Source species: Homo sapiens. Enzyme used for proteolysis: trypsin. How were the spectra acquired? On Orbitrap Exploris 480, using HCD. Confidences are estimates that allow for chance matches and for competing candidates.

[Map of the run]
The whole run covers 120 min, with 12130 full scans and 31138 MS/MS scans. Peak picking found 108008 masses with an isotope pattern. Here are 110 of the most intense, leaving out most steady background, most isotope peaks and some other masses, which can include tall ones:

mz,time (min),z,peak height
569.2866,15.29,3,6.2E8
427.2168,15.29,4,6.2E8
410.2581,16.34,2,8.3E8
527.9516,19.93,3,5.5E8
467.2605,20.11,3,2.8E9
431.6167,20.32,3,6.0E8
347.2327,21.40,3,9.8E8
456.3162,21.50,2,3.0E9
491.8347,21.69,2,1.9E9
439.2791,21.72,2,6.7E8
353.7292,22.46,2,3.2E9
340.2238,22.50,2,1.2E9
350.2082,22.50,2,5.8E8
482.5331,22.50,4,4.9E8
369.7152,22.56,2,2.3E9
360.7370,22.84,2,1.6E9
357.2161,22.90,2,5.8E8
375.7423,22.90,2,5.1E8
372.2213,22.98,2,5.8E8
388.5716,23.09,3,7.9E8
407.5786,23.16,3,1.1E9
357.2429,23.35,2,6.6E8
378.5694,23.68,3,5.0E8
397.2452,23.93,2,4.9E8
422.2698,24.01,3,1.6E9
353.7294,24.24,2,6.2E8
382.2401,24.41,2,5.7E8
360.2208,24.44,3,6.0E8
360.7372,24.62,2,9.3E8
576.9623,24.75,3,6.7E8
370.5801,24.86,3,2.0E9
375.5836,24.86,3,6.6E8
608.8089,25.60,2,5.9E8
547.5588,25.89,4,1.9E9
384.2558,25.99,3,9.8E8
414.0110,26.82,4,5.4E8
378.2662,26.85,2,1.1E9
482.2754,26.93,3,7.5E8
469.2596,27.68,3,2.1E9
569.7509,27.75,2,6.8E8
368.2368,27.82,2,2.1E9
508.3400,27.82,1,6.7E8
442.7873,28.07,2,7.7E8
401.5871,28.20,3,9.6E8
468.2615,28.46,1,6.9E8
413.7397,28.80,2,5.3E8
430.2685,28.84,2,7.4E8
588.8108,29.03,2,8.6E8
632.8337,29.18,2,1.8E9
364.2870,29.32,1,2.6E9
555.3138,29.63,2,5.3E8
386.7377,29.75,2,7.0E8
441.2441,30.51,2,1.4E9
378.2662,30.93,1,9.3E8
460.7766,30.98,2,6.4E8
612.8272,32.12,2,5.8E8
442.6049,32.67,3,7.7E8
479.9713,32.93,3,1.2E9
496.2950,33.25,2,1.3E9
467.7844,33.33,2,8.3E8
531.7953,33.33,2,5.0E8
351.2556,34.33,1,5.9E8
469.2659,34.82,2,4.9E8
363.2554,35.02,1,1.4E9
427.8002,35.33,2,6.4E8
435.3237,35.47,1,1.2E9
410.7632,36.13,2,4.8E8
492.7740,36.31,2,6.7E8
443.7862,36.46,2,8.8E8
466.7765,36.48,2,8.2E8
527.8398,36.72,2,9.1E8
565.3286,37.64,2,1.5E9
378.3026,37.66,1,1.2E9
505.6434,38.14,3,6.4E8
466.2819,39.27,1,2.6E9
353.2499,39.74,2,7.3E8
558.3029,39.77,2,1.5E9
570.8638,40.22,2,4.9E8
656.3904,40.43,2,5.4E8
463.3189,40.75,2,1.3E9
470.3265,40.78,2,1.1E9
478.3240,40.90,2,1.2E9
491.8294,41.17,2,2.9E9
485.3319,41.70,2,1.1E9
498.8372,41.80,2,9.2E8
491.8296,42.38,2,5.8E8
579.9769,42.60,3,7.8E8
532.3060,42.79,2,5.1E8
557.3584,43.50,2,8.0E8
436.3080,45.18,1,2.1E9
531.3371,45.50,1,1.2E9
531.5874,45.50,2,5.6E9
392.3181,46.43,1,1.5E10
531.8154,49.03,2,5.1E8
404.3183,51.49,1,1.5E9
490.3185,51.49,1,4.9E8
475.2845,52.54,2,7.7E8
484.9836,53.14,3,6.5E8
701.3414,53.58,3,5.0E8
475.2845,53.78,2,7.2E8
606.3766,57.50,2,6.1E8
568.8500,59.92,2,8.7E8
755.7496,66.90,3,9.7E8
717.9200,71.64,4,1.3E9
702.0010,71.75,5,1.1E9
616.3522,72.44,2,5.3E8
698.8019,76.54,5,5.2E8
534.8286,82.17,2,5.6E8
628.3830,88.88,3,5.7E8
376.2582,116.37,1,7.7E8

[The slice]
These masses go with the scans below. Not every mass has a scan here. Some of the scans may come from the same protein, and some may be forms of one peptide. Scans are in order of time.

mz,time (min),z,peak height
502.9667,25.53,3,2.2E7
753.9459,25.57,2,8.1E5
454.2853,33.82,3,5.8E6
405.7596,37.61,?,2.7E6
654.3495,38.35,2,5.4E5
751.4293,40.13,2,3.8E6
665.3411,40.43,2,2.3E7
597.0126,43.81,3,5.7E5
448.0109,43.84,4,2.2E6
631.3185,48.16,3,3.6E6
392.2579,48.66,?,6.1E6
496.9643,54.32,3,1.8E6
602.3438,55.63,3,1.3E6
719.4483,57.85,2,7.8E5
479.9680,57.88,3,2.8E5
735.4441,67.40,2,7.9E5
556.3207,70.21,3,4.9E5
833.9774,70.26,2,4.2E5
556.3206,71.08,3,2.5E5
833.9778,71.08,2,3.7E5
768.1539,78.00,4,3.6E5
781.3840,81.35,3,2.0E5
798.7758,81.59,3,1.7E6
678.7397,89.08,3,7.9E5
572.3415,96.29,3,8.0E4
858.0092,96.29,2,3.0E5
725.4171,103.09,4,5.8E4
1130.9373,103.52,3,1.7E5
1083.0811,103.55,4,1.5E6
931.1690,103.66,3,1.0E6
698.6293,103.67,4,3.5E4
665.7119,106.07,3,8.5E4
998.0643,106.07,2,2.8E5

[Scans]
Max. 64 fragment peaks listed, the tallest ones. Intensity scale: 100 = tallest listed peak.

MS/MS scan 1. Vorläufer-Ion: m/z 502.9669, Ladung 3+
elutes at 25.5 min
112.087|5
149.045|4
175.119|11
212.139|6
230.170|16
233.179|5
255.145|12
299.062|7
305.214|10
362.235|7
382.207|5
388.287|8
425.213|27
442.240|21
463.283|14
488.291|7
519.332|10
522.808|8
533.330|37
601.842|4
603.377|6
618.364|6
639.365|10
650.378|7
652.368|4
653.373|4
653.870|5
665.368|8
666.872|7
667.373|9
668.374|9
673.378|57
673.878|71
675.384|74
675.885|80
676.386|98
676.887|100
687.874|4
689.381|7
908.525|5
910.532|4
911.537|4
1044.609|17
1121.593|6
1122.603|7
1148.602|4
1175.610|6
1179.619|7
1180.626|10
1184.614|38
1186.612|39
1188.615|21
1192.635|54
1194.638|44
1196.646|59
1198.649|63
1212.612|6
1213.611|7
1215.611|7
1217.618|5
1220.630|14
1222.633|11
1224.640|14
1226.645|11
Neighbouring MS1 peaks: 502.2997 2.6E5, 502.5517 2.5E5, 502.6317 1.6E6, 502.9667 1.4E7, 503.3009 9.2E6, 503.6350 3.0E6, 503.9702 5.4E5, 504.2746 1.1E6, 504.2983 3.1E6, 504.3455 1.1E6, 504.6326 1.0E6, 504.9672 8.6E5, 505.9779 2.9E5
Suggested sequence: (+304.21)-GTPGEK(+304.21)GPR (0.90)
Annotated peaks:
112.09: Imm-R-NH3
175.12: y1
255.15: y2-NH3
305.21: intact tag
362.24: b1
463.28: b2
522.81: y7(2+)
618.36: b7(2+)
1044.61: y7

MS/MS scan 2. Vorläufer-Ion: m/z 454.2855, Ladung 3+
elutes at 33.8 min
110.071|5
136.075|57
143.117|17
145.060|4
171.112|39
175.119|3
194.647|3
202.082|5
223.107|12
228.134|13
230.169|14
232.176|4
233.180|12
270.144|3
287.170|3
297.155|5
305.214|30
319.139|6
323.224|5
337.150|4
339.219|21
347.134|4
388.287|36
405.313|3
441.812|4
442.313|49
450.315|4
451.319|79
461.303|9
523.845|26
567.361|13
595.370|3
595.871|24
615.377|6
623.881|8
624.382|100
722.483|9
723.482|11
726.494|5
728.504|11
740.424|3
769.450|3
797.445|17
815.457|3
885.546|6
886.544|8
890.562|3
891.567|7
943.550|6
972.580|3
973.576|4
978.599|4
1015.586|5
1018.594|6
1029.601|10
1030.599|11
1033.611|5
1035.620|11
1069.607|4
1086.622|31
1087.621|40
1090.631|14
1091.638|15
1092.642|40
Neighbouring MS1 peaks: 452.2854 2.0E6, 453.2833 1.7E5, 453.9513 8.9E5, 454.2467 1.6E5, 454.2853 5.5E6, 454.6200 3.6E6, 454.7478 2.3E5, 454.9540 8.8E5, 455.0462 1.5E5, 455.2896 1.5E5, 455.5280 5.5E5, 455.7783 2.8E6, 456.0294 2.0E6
Suggested sequence: IGGSYK(+304.21)K(+304.21) (0.99)
Annotated peaks:
136.08: Imm-Y
143.12: a2
145.06: internal GS
171.11: b2
202.08: internal GGS
228.13: b3
297.16: b4-H2O
305.21: intact tag
442.31: y2(2+)
451.32: y1
523.85: y3(2+)
567.36: y4(2+)
595.87: y5(2+)
615.38: y6-H2O(2+)
624.38: y6(2+)
740.42: internal GSYK(+304.21)

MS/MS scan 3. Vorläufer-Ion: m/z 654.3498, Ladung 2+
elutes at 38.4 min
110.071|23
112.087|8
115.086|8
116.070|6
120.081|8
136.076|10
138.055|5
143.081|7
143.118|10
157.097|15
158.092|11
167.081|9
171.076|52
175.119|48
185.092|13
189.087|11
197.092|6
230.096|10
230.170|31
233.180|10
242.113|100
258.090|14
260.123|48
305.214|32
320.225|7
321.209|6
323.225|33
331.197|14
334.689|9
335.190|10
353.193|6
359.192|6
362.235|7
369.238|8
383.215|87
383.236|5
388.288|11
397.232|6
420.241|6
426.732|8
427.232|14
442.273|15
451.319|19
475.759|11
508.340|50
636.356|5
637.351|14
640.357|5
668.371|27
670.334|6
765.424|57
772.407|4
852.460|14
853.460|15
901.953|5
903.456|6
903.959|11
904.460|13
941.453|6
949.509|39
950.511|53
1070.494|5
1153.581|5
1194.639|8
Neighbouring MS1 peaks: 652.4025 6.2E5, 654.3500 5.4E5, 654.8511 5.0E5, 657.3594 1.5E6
Suggested sequence: TSAVPSPC(+57.02)GK(+304.21) (0.99)
Annotated peaks:
171.08: b2-H2O
189.09: b2
242.11: b3-H2O
260.12: b3
305.21: intact tag
331.20: a4
359.19: b4
426.73: y5(2+)
451.32: y1
508.34: y2
668.37: y3
765.42: y4
852.46: y5
853.46: y5 isotope
949.51: y6

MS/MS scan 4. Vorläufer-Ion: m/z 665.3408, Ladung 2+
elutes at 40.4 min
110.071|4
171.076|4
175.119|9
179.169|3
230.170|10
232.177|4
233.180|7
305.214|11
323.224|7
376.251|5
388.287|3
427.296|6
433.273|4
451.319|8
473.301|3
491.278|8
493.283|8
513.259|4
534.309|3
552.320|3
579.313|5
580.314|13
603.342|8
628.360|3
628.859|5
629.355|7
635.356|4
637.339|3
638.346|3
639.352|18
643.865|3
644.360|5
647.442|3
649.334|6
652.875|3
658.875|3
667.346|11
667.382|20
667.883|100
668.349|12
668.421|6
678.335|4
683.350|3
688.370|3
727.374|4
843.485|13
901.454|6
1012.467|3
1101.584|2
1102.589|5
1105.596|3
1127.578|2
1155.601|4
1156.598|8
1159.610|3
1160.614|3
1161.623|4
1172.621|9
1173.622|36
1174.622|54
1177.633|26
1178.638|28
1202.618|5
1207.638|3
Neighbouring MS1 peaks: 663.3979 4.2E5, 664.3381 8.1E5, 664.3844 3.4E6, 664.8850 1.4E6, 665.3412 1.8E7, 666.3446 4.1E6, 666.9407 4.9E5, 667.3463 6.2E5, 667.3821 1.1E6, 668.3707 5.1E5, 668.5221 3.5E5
Suggested sequence: no confident match

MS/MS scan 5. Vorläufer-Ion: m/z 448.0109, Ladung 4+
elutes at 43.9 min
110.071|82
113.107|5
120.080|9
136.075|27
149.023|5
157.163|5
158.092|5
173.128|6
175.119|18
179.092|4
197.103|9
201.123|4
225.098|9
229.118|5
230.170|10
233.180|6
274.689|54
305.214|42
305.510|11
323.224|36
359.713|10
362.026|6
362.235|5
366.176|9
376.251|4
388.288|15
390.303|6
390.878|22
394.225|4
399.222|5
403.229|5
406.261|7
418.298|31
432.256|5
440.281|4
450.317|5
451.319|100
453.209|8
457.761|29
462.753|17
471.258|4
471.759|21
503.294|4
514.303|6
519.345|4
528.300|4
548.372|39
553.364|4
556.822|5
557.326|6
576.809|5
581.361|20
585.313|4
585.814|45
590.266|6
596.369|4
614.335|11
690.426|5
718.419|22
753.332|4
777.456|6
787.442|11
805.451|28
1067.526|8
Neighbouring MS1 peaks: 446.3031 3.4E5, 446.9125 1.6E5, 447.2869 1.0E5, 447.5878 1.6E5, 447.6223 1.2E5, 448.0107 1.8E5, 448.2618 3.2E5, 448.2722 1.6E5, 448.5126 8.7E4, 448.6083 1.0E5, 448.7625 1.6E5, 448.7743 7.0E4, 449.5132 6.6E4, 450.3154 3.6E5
Suggested sequence: (+304.21)-IYHSHIDAPK(+304.21) (0.99)
Annotated peaks:
110.07: Imm-H
136.08: Imm-Y
197.10: internal HS-CO
201.12: internal ID-CO
225.10: internal HS
229.12: internal ID
274.69: y2(2+)
305.21: intact tag
359.71: b3(2+)
366.18: internal HID
390.30: a1
390.88: b7(3+)
394.23: b4-H2O(2+)
403.23: b4(2+)
418.30: b1
451.32: y1
453.21: internal SHID
462.75: b5-H2O(2+)
471.76: b5(2+)
528.30: b6(2+)
548.37: y2
553.36: a2
576.81: b7-H2O(2+)
581.36: b2
585.81: b7(2+)
690.43: a3
718.42: b3
777.46: a4
787.44: b4-H2O
805.45: b4

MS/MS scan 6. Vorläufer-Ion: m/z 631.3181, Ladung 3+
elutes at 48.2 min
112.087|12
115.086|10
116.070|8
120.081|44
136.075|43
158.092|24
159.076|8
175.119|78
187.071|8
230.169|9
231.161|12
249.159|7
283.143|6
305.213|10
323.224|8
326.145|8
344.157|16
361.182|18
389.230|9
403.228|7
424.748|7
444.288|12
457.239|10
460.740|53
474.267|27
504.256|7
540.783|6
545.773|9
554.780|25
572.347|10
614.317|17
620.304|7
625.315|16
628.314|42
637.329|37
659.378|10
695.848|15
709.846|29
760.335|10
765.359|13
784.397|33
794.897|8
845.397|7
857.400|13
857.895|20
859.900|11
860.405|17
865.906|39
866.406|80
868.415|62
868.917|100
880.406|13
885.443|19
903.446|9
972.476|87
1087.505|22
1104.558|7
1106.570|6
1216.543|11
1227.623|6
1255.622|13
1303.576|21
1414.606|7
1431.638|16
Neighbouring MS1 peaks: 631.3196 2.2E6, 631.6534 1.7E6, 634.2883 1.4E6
Suggested sequence: (+304.21)-RQSEDSTFYLGER (0.99)
Annotated peaks:
112.09: Imm-R-NH3
120.08: Imm-F
136.08: Imm-Y
158.09: y1-NH3
159.08: internal GE-CO
175.12: y1
187.07: internal GE
231.16: b1(2+)
305.21: intact tag
344.16: y3-NH3
361.18: y3
403.23: b4(2+)
457.24: y4-NH3
460.74: b5(2+)
474.27: y4
504.26: b6(2+)
545.77: b7-H2O(2+)
554.78: b7(2+)
572.35: b2-NH3
620.30: y5-NH3
625.32: precursor-H2O(3+)
628.31: b8(2+)
637.33: y5
659.38: b3-NH3
709.85: b9(2+)
784.40: y6
794.90: b11(2+)
868.42: y7-NH3
885.44: y7
903.45: b5-NH3
972.48: y8
1087.51: y9
1216.54: y10
1227.62: a8
1255.62: b8
1303.58: y11
1414.61: y12-NH3
1431.64: y12

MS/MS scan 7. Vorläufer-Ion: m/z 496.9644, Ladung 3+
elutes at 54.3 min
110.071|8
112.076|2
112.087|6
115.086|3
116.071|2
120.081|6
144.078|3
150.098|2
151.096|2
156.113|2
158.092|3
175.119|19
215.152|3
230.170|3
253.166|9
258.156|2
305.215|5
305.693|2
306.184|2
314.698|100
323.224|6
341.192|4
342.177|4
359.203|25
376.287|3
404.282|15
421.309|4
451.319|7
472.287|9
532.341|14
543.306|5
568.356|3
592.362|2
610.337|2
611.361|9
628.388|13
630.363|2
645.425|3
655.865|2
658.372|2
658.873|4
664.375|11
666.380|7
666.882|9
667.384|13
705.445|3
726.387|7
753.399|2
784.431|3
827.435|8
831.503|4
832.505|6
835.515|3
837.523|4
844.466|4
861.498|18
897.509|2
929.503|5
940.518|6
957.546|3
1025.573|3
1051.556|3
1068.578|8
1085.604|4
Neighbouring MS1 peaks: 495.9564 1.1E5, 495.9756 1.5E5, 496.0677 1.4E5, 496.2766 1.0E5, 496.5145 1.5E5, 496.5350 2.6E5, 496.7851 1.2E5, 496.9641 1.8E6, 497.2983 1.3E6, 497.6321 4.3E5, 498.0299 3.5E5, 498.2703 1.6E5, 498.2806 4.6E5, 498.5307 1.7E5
Suggested sequence: (+304.21)-VQLTDIRPSR (0.99)
Annotated peaks:
112.09: Imm-R-NH3
158.09: y1-NH3
175.12: y1
258.16: y4(2+)
305.22: intact tag
305.69: y5-H2O(2+)
306.18: y5-NH3(2+)
314.70: y5(2+)
341.19: y3-H2O
342.18: y3-NH3
359.20: y3
376.29: a1
404.28: b1
532.34: b2
543.31: y9(2+)
611.36: y5-NH3
628.39: y5
645.43: b3
726.39: y6-NH3
827.44: y7-NH3
844.47: y7
861.50: b5
940.52: y8-NH3
957.55: y8
1068.58: y9-NH3
1085.60: y9

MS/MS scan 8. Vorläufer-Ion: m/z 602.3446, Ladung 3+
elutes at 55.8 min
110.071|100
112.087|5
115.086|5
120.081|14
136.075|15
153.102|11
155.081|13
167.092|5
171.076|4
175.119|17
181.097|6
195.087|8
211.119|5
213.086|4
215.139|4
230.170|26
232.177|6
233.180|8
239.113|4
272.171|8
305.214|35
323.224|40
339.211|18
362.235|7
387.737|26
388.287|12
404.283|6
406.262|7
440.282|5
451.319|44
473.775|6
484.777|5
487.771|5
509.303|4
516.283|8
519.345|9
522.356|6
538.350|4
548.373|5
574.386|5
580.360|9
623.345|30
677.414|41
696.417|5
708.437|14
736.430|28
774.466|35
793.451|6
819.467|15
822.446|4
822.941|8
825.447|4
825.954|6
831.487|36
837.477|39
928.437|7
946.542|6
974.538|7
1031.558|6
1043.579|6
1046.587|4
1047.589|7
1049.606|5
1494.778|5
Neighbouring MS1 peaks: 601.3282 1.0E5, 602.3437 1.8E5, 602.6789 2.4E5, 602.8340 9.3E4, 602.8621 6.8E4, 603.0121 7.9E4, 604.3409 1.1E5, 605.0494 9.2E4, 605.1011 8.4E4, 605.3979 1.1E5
Suggested sequence: (+304.21)-GFGGITHGPPEK(+304.21) (0.99)
Annotated peaks:
110.07: Imm-H
120.08: Imm-F
155.08: internal GP
167.09: internal HG-CO
195.09: internal HG
211.12: internal TH-CO
215.14: internal IT
239.11: internal TH
305.21: intact tag
339.21: y3(2+)
362.24: b1
387.74: y4(2+)
451.32: y1
484.78: y6(2+)
487.77: b7(2+)
509.30: b2
516.28: b8(2+)
580.36: y2
623.35: b4
677.41: y3
708.44: a5
736.43: b5
774.47: y4
819.47: b6-H2O
831.49: y5
837.48: b6
946.54: a7
974.54: b7
1031.56: b8

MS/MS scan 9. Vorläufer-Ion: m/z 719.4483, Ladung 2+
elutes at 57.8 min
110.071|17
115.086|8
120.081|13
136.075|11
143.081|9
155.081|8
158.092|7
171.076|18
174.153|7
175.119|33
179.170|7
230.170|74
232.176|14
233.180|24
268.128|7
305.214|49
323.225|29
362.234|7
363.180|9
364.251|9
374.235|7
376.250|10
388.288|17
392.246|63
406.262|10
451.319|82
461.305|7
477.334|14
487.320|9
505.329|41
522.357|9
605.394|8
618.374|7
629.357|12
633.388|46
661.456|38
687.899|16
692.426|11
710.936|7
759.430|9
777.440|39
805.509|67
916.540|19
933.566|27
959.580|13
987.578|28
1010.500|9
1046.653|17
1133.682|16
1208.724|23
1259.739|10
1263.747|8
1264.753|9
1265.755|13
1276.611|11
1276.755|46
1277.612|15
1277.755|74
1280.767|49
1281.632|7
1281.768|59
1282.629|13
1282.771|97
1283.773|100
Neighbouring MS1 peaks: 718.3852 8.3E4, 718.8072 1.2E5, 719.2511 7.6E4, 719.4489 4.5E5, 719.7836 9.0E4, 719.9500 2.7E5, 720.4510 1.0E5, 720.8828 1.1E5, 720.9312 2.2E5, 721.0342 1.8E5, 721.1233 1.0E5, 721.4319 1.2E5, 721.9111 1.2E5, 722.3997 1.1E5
Suggested sequence: (+304.21)-SIQSGPLK(+304.21) (0.95)
Annotated peaks:
305.21: intact tag
364.25: a1
392.25: b1
451.32: y1
477.33: a2
487.32: b2-H2O
505.33: b2
605.39: a3
633.39: b3
661.46: y3
710.94: precursor-NH3(2+)
759.43: b5-H2O
777.44: b5
805.51: y5
916.54: y6-NH3
933.57: y6
959.58: a7
987.58: b7
1046.65: y7

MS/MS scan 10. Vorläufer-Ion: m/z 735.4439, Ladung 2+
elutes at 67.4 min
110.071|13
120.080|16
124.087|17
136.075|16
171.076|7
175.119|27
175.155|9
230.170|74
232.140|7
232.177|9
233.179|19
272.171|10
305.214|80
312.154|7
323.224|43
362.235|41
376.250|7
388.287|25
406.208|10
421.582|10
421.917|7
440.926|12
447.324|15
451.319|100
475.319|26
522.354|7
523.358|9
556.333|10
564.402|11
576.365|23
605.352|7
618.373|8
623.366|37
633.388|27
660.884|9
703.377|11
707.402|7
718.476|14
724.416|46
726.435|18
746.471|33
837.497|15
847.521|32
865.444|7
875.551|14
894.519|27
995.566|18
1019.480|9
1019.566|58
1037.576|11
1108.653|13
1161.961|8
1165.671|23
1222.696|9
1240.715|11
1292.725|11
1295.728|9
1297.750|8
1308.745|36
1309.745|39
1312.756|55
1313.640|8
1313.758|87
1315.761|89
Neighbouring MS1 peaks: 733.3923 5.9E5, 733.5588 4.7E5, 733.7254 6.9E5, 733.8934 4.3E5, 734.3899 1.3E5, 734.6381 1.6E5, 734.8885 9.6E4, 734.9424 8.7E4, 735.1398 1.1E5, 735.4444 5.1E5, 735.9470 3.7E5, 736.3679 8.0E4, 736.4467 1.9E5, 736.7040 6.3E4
Suggested sequence: (+304.21)-GLTGLTGDK(+304.21) (0.99)
Annotated peaks:
305.21: intact tag
362.24: b1
447.32: a2
451.32: y1
475.32: b2
576.37: b3
605.35: y3-H2O
623.37: y3
633.39: b4
718.48: a5
724.42: y4
726.44: precursor-H2O(2+)
746.47: b5
837.50: y5
847.52: b6
894.52: y6
995.57: y7
1019.57: b8
1108.65: y8

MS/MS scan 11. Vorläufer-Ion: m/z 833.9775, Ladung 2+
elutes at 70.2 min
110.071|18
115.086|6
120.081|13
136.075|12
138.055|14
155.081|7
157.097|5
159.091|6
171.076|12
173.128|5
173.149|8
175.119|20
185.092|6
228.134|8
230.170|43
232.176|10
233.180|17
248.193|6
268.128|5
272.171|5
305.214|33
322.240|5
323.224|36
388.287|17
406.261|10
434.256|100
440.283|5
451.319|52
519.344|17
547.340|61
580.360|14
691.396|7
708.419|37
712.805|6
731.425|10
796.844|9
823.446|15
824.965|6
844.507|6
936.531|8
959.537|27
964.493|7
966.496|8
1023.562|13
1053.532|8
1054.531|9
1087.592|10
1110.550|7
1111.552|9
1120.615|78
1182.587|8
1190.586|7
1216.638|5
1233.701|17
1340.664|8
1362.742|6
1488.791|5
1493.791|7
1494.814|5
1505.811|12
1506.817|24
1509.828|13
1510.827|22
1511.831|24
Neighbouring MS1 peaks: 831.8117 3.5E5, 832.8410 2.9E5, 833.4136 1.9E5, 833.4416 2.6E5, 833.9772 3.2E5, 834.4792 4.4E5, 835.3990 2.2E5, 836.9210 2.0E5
Suggested sequence: (+304.21)-EIPSLDQEK(+304.21) (0.99)
Annotated peaks:
157.10: internal PS-CO
185.09: internal PS
305.21: intact tag
406.26: a1
434.26: b1
451.32: y1
519.34: a2
547.34: b2
580.36: y2
691.40: y3-NH3
708.42: y3
731.43: b4
823.45: y4
824.97: precursor-H2O(2+)
844.51: b5
936.53: y5
959.54: b6
1023.56: y6
1087.59: b7
1120.62: y7
1216.64: b8
1233.70: y8

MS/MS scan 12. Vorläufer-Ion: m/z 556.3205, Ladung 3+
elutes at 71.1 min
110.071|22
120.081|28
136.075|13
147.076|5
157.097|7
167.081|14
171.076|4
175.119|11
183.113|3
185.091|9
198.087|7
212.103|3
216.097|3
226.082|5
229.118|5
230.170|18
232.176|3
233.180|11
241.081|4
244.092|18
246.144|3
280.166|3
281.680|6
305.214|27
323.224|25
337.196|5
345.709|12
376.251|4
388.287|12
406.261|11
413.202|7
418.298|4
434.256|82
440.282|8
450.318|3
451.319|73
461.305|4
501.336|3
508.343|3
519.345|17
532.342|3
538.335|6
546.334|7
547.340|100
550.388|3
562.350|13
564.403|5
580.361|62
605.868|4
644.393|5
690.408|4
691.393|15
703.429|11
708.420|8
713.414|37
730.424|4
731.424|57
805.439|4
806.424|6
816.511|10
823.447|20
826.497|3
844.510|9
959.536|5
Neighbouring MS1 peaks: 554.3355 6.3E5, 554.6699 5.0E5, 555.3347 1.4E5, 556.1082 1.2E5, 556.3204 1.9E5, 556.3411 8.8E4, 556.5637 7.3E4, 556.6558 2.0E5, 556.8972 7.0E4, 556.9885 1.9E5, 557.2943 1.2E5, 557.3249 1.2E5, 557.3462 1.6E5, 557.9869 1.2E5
The same neutral mass as scan 11, in a different charge state. The peaks in common include that scan's b2, b4, b5, b6, y1, y2, y3 and y4.
Suggested sequence: (+304.21)-EIPSLDQEK(+304.21) (0.99)
Annotated peaks:
157.10: internal PS-CO
167.08: internal PS-H2O
185.09: internal PS
216.10: internal DQ-CO
229.12: internal LD
244.09: internal DQ
281.68: y2-H2O(2+)
305.21: intact tag
345.71: y3-H2O(2+)
406.26: a1
413.20: internal PSLD
434.26: b1
451.32: y1
519.35: a2
547.34: b2
562.35: y2-H2O
580.36: y2
644.39: b3
690.41: y3-H2O
691.39: y3-NH3
703.43: a4
708.42: y3
713.41: b4-H2O
731.42: b4
805.44: y4-H2O
806.42: y4-NH3
816.51: a5
823.45: y4
826.50: b5-H2O
844.51: b5
959.54: b6

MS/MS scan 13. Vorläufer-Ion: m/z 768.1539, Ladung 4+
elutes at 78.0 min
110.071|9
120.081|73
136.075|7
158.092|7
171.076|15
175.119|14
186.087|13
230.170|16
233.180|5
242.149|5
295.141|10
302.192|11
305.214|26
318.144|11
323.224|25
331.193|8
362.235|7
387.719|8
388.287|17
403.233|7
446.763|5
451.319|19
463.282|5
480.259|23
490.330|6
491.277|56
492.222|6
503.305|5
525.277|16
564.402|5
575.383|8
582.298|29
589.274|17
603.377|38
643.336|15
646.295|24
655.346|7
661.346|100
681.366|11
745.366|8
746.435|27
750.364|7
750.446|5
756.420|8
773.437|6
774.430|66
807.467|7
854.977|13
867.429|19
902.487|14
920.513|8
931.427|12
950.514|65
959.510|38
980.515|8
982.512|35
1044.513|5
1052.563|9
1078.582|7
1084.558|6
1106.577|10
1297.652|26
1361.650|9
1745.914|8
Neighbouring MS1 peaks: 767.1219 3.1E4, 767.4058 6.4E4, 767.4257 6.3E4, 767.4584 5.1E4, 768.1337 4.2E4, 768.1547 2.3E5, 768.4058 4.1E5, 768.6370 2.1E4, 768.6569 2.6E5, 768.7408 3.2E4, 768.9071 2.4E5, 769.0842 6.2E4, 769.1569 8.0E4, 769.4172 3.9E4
Suggested sequence: (+304.21)-GEP(+15.99)GLQGFP(+15.99)GK(+304.21)P(+15.99)GFLGEVGPP(+15.99)GM(+15.99)R (0.70); another sequence or form (0.30)
Annotated peaks:
120.08: Imm-F
158.09: y1-NH3
171.08: internal P(+15.99)G
175.12: y1
186.09: internal QG
242.15: internal LQ
295.14: y5(2+)
305.21: intact tag
318.14: internal GFP(+15.99)
362.24: b1
463.28: a2
490.33: internal GK(+304.21)
491.28: b2
492.22: y4
525.28: y5-CH4SO
582.30: y6-CH4SO
589.27: y5
603.38: internal P(+15.99)GK(+304.21)
643.34: b4-H2O
646.30: y6
655.35: y16(3+)
661.35: b4
681.37: y7-CH4SO
745.37: y7
746.44: a5
750.45: internal FP(+15.99)GK(+304.21)
756.42: b5-H2O
774.43: b5
854.98: b11(2+)
867.43: y9-CH4SO
902.49: b6
920.51: internal P(+15.99)GK(+304.21)P(+15.99)GF
931.43: y9
950.51: y16-CH4SO(2+)
959.51: b7
980.52: y10-CH4SO
982.51: y16(2+)
1044.51: y10
1052.56: y18-CH4SO(2+)
1078.58: a8
1084.56: y18(2+)
1106.58: b8
1297.65: y13-CH4SO
1361.65: y13

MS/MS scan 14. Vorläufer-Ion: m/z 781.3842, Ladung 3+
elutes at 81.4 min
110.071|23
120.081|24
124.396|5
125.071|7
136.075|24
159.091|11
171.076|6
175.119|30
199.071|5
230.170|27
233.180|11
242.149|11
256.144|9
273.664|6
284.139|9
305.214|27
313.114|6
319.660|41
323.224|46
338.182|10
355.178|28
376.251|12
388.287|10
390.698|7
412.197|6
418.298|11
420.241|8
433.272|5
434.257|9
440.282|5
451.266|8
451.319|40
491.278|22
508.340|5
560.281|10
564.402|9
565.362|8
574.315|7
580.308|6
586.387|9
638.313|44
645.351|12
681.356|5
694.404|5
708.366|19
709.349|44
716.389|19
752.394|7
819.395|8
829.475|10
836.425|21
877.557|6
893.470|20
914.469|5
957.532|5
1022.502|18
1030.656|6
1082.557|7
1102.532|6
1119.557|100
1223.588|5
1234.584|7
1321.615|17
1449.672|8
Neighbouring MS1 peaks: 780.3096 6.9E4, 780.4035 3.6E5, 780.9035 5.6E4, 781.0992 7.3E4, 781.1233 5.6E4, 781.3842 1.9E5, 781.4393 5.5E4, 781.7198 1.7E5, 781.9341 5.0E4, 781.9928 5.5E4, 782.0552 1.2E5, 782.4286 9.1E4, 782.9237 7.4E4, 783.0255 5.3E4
Suggested sequence: (+304.21)-EGM(+15.99)AALQSDPWQQELYR (0.99)
Annotated peaks:
136.08: Imm-Y
159.09: Imm-W
175.12: y1
242.15: internal LQ
256.14: internal PW-CO
284.14: internal PW
305.21: intact tag
338.18: y2
412.20: internal PWQ
434.26: b1
451.27: y3
491.28: b2
560.28: y8(2+)
574.32: b3-CH4SO
580.31: y4
638.31: b3
645.35: b4-CH4SO
681.36: a4
708.37: y5
709.35: b4
716.39: b5-CH4SO
819.40: y6-NH3
829.48: b6-CH4SO
836.43: y6
893.47: b6
957.53: b7-CH4SO
1022.50: y7
1102.53: y8-NH3
1119.56: y8
1223.59: b9
1234.58: y9
1321.62: y10
1449.67: y11

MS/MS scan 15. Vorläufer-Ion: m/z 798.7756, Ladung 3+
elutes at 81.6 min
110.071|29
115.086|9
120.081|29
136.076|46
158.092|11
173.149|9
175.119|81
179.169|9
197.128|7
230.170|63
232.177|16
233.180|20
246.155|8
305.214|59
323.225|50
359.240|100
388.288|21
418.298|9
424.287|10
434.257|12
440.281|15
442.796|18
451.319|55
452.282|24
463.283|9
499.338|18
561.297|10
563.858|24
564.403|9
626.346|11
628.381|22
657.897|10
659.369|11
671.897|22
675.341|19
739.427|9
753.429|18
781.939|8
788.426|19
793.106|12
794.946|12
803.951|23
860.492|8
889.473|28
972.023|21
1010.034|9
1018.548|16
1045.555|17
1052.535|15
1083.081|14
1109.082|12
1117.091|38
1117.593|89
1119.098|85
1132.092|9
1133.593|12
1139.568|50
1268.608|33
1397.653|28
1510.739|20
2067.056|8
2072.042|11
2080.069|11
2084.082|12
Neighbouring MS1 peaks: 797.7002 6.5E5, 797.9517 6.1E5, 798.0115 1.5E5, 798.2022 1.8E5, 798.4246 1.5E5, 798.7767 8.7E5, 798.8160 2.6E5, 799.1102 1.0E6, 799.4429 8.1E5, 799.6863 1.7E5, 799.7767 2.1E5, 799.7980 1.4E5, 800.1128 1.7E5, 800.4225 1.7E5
Suggested sequence: (+304.21)-FK(+304.21)LEESYTLNSDLAR (0.99)
Annotated peaks:
120.08: Imm-F
136.08: Imm-Y
158.09: y1-NH3
175.12: y1
246.16: y2
305.21: intact tag
359.24: y3
424.29: a1
442.80: b2(2+)
452.28: b1
499.34: b3(2+)
561.30: y5
563.86: b4(2+)
628.38: b5(2+)
671.90: b6(2+)
675.34: y6
753.43: b7(2+)
788.43: y7
793.11: precursor-NH3(3+)
794.95: b8-H2O(2+)
803.95: b8(2+)
860.49: b9(2+)
889.47: y8
972.02: y14(2+)
1010.03: b12-NH3(2+)
1018.55: b12(2+)
1052.54: y9
1139.57: y10
1268.61: y11
1397.65: y12
1510.74: y13

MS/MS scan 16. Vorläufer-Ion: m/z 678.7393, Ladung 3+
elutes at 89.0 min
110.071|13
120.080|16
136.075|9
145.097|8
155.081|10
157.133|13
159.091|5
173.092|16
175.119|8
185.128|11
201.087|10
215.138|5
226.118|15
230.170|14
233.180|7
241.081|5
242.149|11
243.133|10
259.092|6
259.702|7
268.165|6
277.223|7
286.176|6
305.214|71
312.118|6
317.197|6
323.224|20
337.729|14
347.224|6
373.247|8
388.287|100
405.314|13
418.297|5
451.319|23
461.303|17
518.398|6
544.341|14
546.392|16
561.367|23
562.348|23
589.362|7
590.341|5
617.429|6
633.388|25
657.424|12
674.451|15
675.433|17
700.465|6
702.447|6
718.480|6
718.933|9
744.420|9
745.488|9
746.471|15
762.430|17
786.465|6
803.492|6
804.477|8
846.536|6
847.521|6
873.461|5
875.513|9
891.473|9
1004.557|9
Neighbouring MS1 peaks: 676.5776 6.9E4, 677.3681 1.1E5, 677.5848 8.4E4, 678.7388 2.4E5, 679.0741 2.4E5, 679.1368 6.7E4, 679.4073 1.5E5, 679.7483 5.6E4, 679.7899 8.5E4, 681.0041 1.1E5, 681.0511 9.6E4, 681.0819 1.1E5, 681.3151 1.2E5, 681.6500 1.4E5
Suggested sequence: AK(+304.21)EELEK(+304.21)M(+15.99)K(+304.21) (0.80); another sequence or form (0.20)
Annotated peaks:
305.21: intact tag
317.20: b3(2+)
451.32: y1
633.39: b3
718.93: b7(2+)
744.42: b4-H2O
762.43: b4
847.52: a5
875.51: b5
1004.56: b6

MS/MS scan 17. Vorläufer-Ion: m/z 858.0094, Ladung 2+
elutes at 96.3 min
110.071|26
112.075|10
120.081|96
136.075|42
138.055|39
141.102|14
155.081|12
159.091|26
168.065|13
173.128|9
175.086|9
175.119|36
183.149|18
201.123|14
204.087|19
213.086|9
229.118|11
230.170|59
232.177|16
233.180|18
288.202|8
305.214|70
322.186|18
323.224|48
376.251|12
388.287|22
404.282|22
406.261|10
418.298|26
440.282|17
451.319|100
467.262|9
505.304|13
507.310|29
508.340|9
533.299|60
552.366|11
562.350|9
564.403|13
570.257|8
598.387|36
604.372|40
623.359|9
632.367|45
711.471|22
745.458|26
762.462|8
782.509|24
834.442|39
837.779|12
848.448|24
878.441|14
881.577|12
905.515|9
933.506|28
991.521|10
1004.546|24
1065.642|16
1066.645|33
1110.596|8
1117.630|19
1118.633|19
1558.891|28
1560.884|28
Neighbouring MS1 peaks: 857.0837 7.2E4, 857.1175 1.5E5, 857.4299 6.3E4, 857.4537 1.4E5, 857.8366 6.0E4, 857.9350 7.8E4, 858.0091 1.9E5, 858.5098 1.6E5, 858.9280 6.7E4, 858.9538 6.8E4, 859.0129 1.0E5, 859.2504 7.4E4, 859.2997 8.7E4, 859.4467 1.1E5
Suggested sequence: (+304.21)-GGNVW(+15.99)VALFK(+304.21) (0.90)
Annotated peaks:
120.08: Imm-F
159.09: Imm-W
305.21: intact tag
451.32: y1
505.30: a3
533.30: b3
598.39: y2
604.37: a4
632.37: b4
711.47: y3
782.51: y4
834.44: b5
881.58: y5
905.52: a6
933.51: b6
1004.55: b7
1117.63: b8
1118.63: b8 isotope

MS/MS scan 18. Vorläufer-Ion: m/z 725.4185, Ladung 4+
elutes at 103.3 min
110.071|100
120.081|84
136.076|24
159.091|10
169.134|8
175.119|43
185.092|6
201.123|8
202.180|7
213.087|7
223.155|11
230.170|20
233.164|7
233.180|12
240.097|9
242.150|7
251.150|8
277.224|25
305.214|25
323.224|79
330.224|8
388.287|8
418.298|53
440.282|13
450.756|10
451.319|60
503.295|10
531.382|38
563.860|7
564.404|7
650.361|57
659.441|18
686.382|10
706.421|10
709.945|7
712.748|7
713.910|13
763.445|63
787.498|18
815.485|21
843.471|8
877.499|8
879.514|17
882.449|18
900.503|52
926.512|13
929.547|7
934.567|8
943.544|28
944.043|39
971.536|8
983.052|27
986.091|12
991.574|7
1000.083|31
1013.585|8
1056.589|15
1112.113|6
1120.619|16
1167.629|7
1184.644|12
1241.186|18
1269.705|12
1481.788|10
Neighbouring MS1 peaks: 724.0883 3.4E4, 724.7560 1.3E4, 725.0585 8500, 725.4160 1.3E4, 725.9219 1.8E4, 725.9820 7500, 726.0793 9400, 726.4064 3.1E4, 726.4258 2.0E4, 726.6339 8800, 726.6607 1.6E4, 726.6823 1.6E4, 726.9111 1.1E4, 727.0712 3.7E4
Suggested sequence: (+304.21)-LIQQFLTLRPDQQLHIFNTLR (0.99)
Annotated peaks:
110.07: Imm-H
120.08: Imm-F
175.12: y1
185.09: internal PD-CO
213.09: internal PD
223.16: internal LH-CO
242.15: internal IQ
251.15: internal LH
305.21: intact tag
418.30: b1
450.76: y7(2+)
503.30: y4
531.38: b2
650.36: y5
659.44: b3
712.75: b15(3+)
763.45: y6
787.50: b4
815.49: b11(2+)
879.51: b12(2+)
900.50: y7
926.51: y15(2+)
934.57: b5
943.54: b13(2+)
944.04: b13(2+) isotope
983.05: y16(2+)
991.57: b14-NH3(2+)
1000.08: b14(2+)
1013.59: y8
1056.59: y17(2+)
1112.11: y18-NH3(2+)
1120.62: y18(2+)
1184.64: y19(2+)
1241.19: y20(2+)
1269.71: y10
1481.79: y12

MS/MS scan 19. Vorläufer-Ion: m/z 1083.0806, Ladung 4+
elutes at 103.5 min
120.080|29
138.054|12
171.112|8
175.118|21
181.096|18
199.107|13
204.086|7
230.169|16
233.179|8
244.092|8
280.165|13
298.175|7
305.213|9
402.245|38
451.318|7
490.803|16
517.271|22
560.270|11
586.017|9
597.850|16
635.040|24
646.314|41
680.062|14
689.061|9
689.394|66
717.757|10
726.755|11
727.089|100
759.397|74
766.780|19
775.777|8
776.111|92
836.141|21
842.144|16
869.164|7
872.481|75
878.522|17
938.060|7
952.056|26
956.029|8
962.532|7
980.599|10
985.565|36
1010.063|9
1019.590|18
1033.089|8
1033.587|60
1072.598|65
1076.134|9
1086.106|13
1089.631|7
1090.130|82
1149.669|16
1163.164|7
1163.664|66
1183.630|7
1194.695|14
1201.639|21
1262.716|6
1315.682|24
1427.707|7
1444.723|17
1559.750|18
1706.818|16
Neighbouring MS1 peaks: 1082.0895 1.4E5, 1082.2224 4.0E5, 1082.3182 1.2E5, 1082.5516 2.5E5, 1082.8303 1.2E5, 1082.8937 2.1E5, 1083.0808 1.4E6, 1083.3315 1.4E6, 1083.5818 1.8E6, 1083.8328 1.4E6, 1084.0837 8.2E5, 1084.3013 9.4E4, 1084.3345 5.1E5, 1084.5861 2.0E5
Suggested sequence: (+304.21)-QK(+304.21)DVDK(+304.21)EFYLFPTVFDENESLLLEDNIR (0.99)
Annotated peaks:
120.08: Imm-F
171.11: internal PT-CO
175.12: y1
181.10: internal PT-H2O
199.11: internal PT
244.09: internal EN
280.17: internal PTV-H2O
298.18: internal PTV
305.21: intact tag
402.25: y3
490.80: b3(2+)
517.27: y4
560.27: internal PTVFD
586.02: b7(3+)
597.85: b5(2+)
635.04: b8(3+)
646.31: y5
689.39: b9(3+)
727.09: b10(3+)
759.40: y6
776.11: b11(3+)
842.14: b13(3+)
872.48: y7
878.52: b7(2+)
952.06: b8(2+)
962.53: b16(3+)
980.60: b3
985.57: y8
1033.59: b9(2+)
1072.60: y9
1090.13: b10(2+)
1163.66: b11(2+)
1183.63: y10-H2O
1194.70: b5
1201.64: y10
1262.72: b13(2+)
1315.68: y11
1427.71: y12-NH3
1444.72: y12
1559.75: y13
1706.82: y14

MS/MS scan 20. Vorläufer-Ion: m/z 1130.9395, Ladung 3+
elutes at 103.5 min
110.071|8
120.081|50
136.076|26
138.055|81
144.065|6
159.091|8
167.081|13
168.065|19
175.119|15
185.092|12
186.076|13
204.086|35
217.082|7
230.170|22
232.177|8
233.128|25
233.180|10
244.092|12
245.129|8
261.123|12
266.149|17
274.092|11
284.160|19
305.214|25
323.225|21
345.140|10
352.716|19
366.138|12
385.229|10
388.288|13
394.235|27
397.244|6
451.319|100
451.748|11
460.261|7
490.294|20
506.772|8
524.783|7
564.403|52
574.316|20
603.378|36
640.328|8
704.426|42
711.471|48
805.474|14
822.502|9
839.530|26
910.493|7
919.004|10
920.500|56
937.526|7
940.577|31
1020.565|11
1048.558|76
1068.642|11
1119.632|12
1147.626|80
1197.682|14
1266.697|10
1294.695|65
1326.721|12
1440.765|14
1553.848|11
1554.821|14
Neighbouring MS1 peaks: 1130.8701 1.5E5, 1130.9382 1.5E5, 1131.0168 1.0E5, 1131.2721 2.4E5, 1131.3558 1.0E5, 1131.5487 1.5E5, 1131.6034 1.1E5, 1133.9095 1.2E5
Suggested sequence: (+304.21)-GQLTTDQVFPYPSVLNEEQTQFLK(+304.21) (0.99)
Annotated peaks:
120.08: Imm-F
136.08: Imm-Y
167.08: internal PS-H2O
185.09: internal PS
217.08: internal TD
233.13: internal PY-CO
244.09: internal DQ
245.13: internal FP
261.12: internal PY
266.15: internal PSV-H2O
284.16: internal PSV
305.21: intact tag
345.14: internal TDQ
397.24: internal PSVL
451.32: y1
490.29: b2
564.40: y2
603.38: b3
640.33: internal PSVLNE
704.43: b4
711.47: y3
805.47: b5
822.50: y4-NH3
839.53: y4
910.49: y13-NH3(2+)
919.00: y13(2+)
920.50: b6
940.58: y5
1020.57: a7
1048.56: b7
1068.64: y6
1119.63: a8
1147.63: b8
1197.68: y7
1266.70: a9
1294.70: b9
1326.72: y8
1440.77: y9
1553.85: y10
1554.82: b11

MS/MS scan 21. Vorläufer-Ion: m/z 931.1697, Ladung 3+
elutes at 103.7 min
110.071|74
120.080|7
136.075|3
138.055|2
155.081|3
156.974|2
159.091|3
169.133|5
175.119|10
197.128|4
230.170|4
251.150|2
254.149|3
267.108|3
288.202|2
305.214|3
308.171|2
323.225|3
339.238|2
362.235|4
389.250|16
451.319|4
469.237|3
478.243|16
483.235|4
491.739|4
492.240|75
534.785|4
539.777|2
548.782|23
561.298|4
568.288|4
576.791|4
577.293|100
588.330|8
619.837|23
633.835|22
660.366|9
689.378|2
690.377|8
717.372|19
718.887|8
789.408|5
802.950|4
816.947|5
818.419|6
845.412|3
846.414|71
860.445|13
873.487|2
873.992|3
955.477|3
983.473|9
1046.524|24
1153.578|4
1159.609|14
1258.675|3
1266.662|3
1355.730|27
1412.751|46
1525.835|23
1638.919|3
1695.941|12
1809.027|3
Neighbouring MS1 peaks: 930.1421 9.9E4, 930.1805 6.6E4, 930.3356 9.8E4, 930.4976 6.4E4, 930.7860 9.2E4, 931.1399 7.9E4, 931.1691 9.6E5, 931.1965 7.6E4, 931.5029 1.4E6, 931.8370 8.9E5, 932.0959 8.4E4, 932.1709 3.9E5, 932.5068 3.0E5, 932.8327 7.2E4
Suggested sequence: (+304.21)-GPEEEHLGILGPVIWAEVGDTIR (0.99)
Annotated peaks:
110.07: Imm-H
155.08: internal GP
159.09: Imm-W
169.13: internal PV-CO
175.12: y1
197.13: internal PV
251.15: internal HL
254.15: internal GPV
267.11: internal EH
288.20: y2
305.21: intact tag
308.17: internal HLG
362.24: b1
389.25: y3
483.24: b6-H2O(2+)
492.24: b6(2+)
539.78: b7-H2O(2+)
548.78: b7(2+)
561.30: y5
568.29: b8-H2O(2+)
577.29: b8(2+)
588.33: b3
633.84: b9(2+)
660.37: y6
689.38: a4
690.38: b10(2+)
717.37: b4
718.89: b11(2+)
789.41: y7
816.95: b13(2+)
818.42: a5
846.41: b5
860.45: y8
873.49: b14(2+)
873.99: b14(2+) isotope
955.48: a6
983.47: b6
1046.52: y9
1153.58: b8
1159.61: y10
1258.68: y11
1266.66: b9
1355.73: y12
1412.75: y13
1525.84: y14
1638.92: y15
1695.94: y16
1809.03: y17

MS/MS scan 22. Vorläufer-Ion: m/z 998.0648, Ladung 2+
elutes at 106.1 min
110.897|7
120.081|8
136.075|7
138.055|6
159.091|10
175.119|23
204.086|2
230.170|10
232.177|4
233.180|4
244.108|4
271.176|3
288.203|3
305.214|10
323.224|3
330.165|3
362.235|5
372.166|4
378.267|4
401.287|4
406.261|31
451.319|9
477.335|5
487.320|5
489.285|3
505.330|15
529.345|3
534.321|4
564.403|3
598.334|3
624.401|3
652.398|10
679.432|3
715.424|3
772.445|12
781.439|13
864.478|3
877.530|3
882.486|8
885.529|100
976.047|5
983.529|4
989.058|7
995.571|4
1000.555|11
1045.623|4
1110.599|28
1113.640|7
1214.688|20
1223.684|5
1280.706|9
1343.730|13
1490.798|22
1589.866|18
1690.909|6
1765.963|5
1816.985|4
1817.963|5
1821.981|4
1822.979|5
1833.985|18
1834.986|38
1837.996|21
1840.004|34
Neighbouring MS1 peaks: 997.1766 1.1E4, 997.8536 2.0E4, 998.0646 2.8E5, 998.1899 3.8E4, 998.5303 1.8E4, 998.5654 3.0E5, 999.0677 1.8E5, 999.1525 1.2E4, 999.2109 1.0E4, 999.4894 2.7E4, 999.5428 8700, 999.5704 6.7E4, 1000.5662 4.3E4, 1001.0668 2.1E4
Suggested sequence: (+304.21)-TVFETLDIGWQLLR (0.99)
Annotated peaks:
120.08: Imm-F
159.09: Imm-W
175.12: y1
244.11: internal GW
271.18: y2-NH3
288.20: y2
305.21: intact tag
330.17: internal TLD
372.17: internal GWQ
378.27: a1
401.29: y3
406.26: b1
477.34: a2
487.32: b2-H2O
505.33: b2
529.35: y4
624.40: a3
652.40: b3
715.42: y5
772.45: y6
781.44: b4
864.48: b5-H2O
882.49: b5
885.53: y7
983.53: y8-NH3
989.06: precursor-H2O(2+)
995.57: b6
1000.56: y8
1110.60: b7
1113.64: y9
1214.69: y10
1223.68: b8
1280.71: b9
1343.73: y11
1490.80: y12
1589.87: y13
1690.91: b12-NH3

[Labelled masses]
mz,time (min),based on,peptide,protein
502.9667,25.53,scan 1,(+304.21)-GTPGEK(+304.21)GPR,COL16A1
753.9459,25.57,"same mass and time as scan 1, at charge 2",(+304.21)-GTPGEK(+304.21)GPR,COL16A1
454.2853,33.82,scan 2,IGGSYK(+304.21)K(+304.21),CP
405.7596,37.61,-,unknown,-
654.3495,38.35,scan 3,TSAVPSPC(+57.02)GK(+304.21),ACADVL
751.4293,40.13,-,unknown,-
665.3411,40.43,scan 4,unknown,-
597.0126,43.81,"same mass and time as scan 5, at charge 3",(+304.21)-IYHSHIDAPK(+304.21),CP
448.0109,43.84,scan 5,(+304.21)-IYHSHIDAPK(+304.21),CP
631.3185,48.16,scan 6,(+304.21)-RQSEDSTFYLGER,CP
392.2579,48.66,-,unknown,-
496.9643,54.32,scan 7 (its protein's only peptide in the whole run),(+304.21)-VQLTDIRPSR,ANOS1 (rests on one peptide)
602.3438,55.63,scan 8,(+304.21)-GFGGITHGPPEK(+304.21),ACADVL
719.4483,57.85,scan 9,(+304.21)-SIQSGPLK(+304.21),IMMT
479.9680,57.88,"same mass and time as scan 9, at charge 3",(+304.21)-SIQSGPLK(+304.21),IMMT
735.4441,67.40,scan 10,(+304.21)-GLTGLTGDK(+304.21),COL16A1
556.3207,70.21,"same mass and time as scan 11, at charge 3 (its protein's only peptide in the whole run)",(+304.21)-EIPSLDQEK(+304.21),LTBP1 (rests on one peptide)
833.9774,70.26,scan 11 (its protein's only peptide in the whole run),(+304.21)-EIPSLDQEK(+304.21),LTBP1 (rests on one peptide)
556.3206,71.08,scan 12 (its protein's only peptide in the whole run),(+304.21)-EIPSLDQEK(+304.21),LTBP1 (rests on one peptide)
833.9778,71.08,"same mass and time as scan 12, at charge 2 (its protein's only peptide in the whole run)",(+304.21)-EIPSLDQEK(+304.21),LTBP1 (rests on one peptide)
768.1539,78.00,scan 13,(+304.21)-GEP(+15.99)GLQGFP(+15.99)GK(+304.21)P(+15.99)GFLGEVGPP(+15.99)GM(+15.99)R (uncertain),"COL8A1, if the peptide is right"
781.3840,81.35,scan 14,(+304.21)-EGM(+15.99)AALQSDPWQQELYR,ACADVL
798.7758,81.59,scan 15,(+304.21)-FK(+304.21)LEESYTLNSDLAR,SERPINB1
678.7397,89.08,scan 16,AK(+304.21)EELEK(+304.21)M(+15.99)K(+304.21) (uncertain),"IMMT, if the peptide is right"
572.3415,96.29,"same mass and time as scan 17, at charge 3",(+304.21)-GGNVW(+15.99)VALFK(+304.21),COL8A1
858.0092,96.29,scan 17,(+304.21)-GGNVW(+15.99)VALFK(+304.21),COL8A1
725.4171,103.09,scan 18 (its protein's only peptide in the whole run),(+304.21)-LIQQFLTLRPDQQLHIFNTLR,CDS2 (rests on one peptide)
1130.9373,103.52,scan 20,(+304.21)-GQLTTDQVFPYPSVLNEEQTQFLK(+304.21),ACADVL
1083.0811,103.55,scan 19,(+304.21)-QK(+304.21)DVDK(+304.21)EFYLFPTVFDENESLLLEDNIR,CP
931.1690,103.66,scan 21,(+304.21)-GPEEEHLGILGPVIWAEVGDTIR,CP
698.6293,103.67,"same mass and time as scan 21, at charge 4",(+304.21)-GPEEEHLGILGPVIWAEVGDTIR,CP
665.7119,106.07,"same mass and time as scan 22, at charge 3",(+304.21)-TVFETLDIGWQLLR,ATP6V1B2
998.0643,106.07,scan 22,(+304.21)-TVFETLDIGWQLLR,ATP6V1B2

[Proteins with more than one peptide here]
- Scans 1 and 10: 2 peptides of Collagen alpha-1(XVI) chain (COL16A1, Q07092). These scans cover residues 859-867 and 1072-1080 of its 1604 residues.
- Scans 2, 5, 6, 19 and 21: 5 peptides of Ceruloplasmin (CP, P00450). These scans cover residues 178-187, 416-422, 440-462, 571-598 and 720-732 of its 1065 residues.
- Scans 3, 8, 14 and 20: 4 peptides of Very long-chain specific acyl-CoA dehydrogenase, mitochondrial (ACADVL, P49748). These scans cover residues 80-103, 230-239, 287-298 and 616-632 of its 655 residues.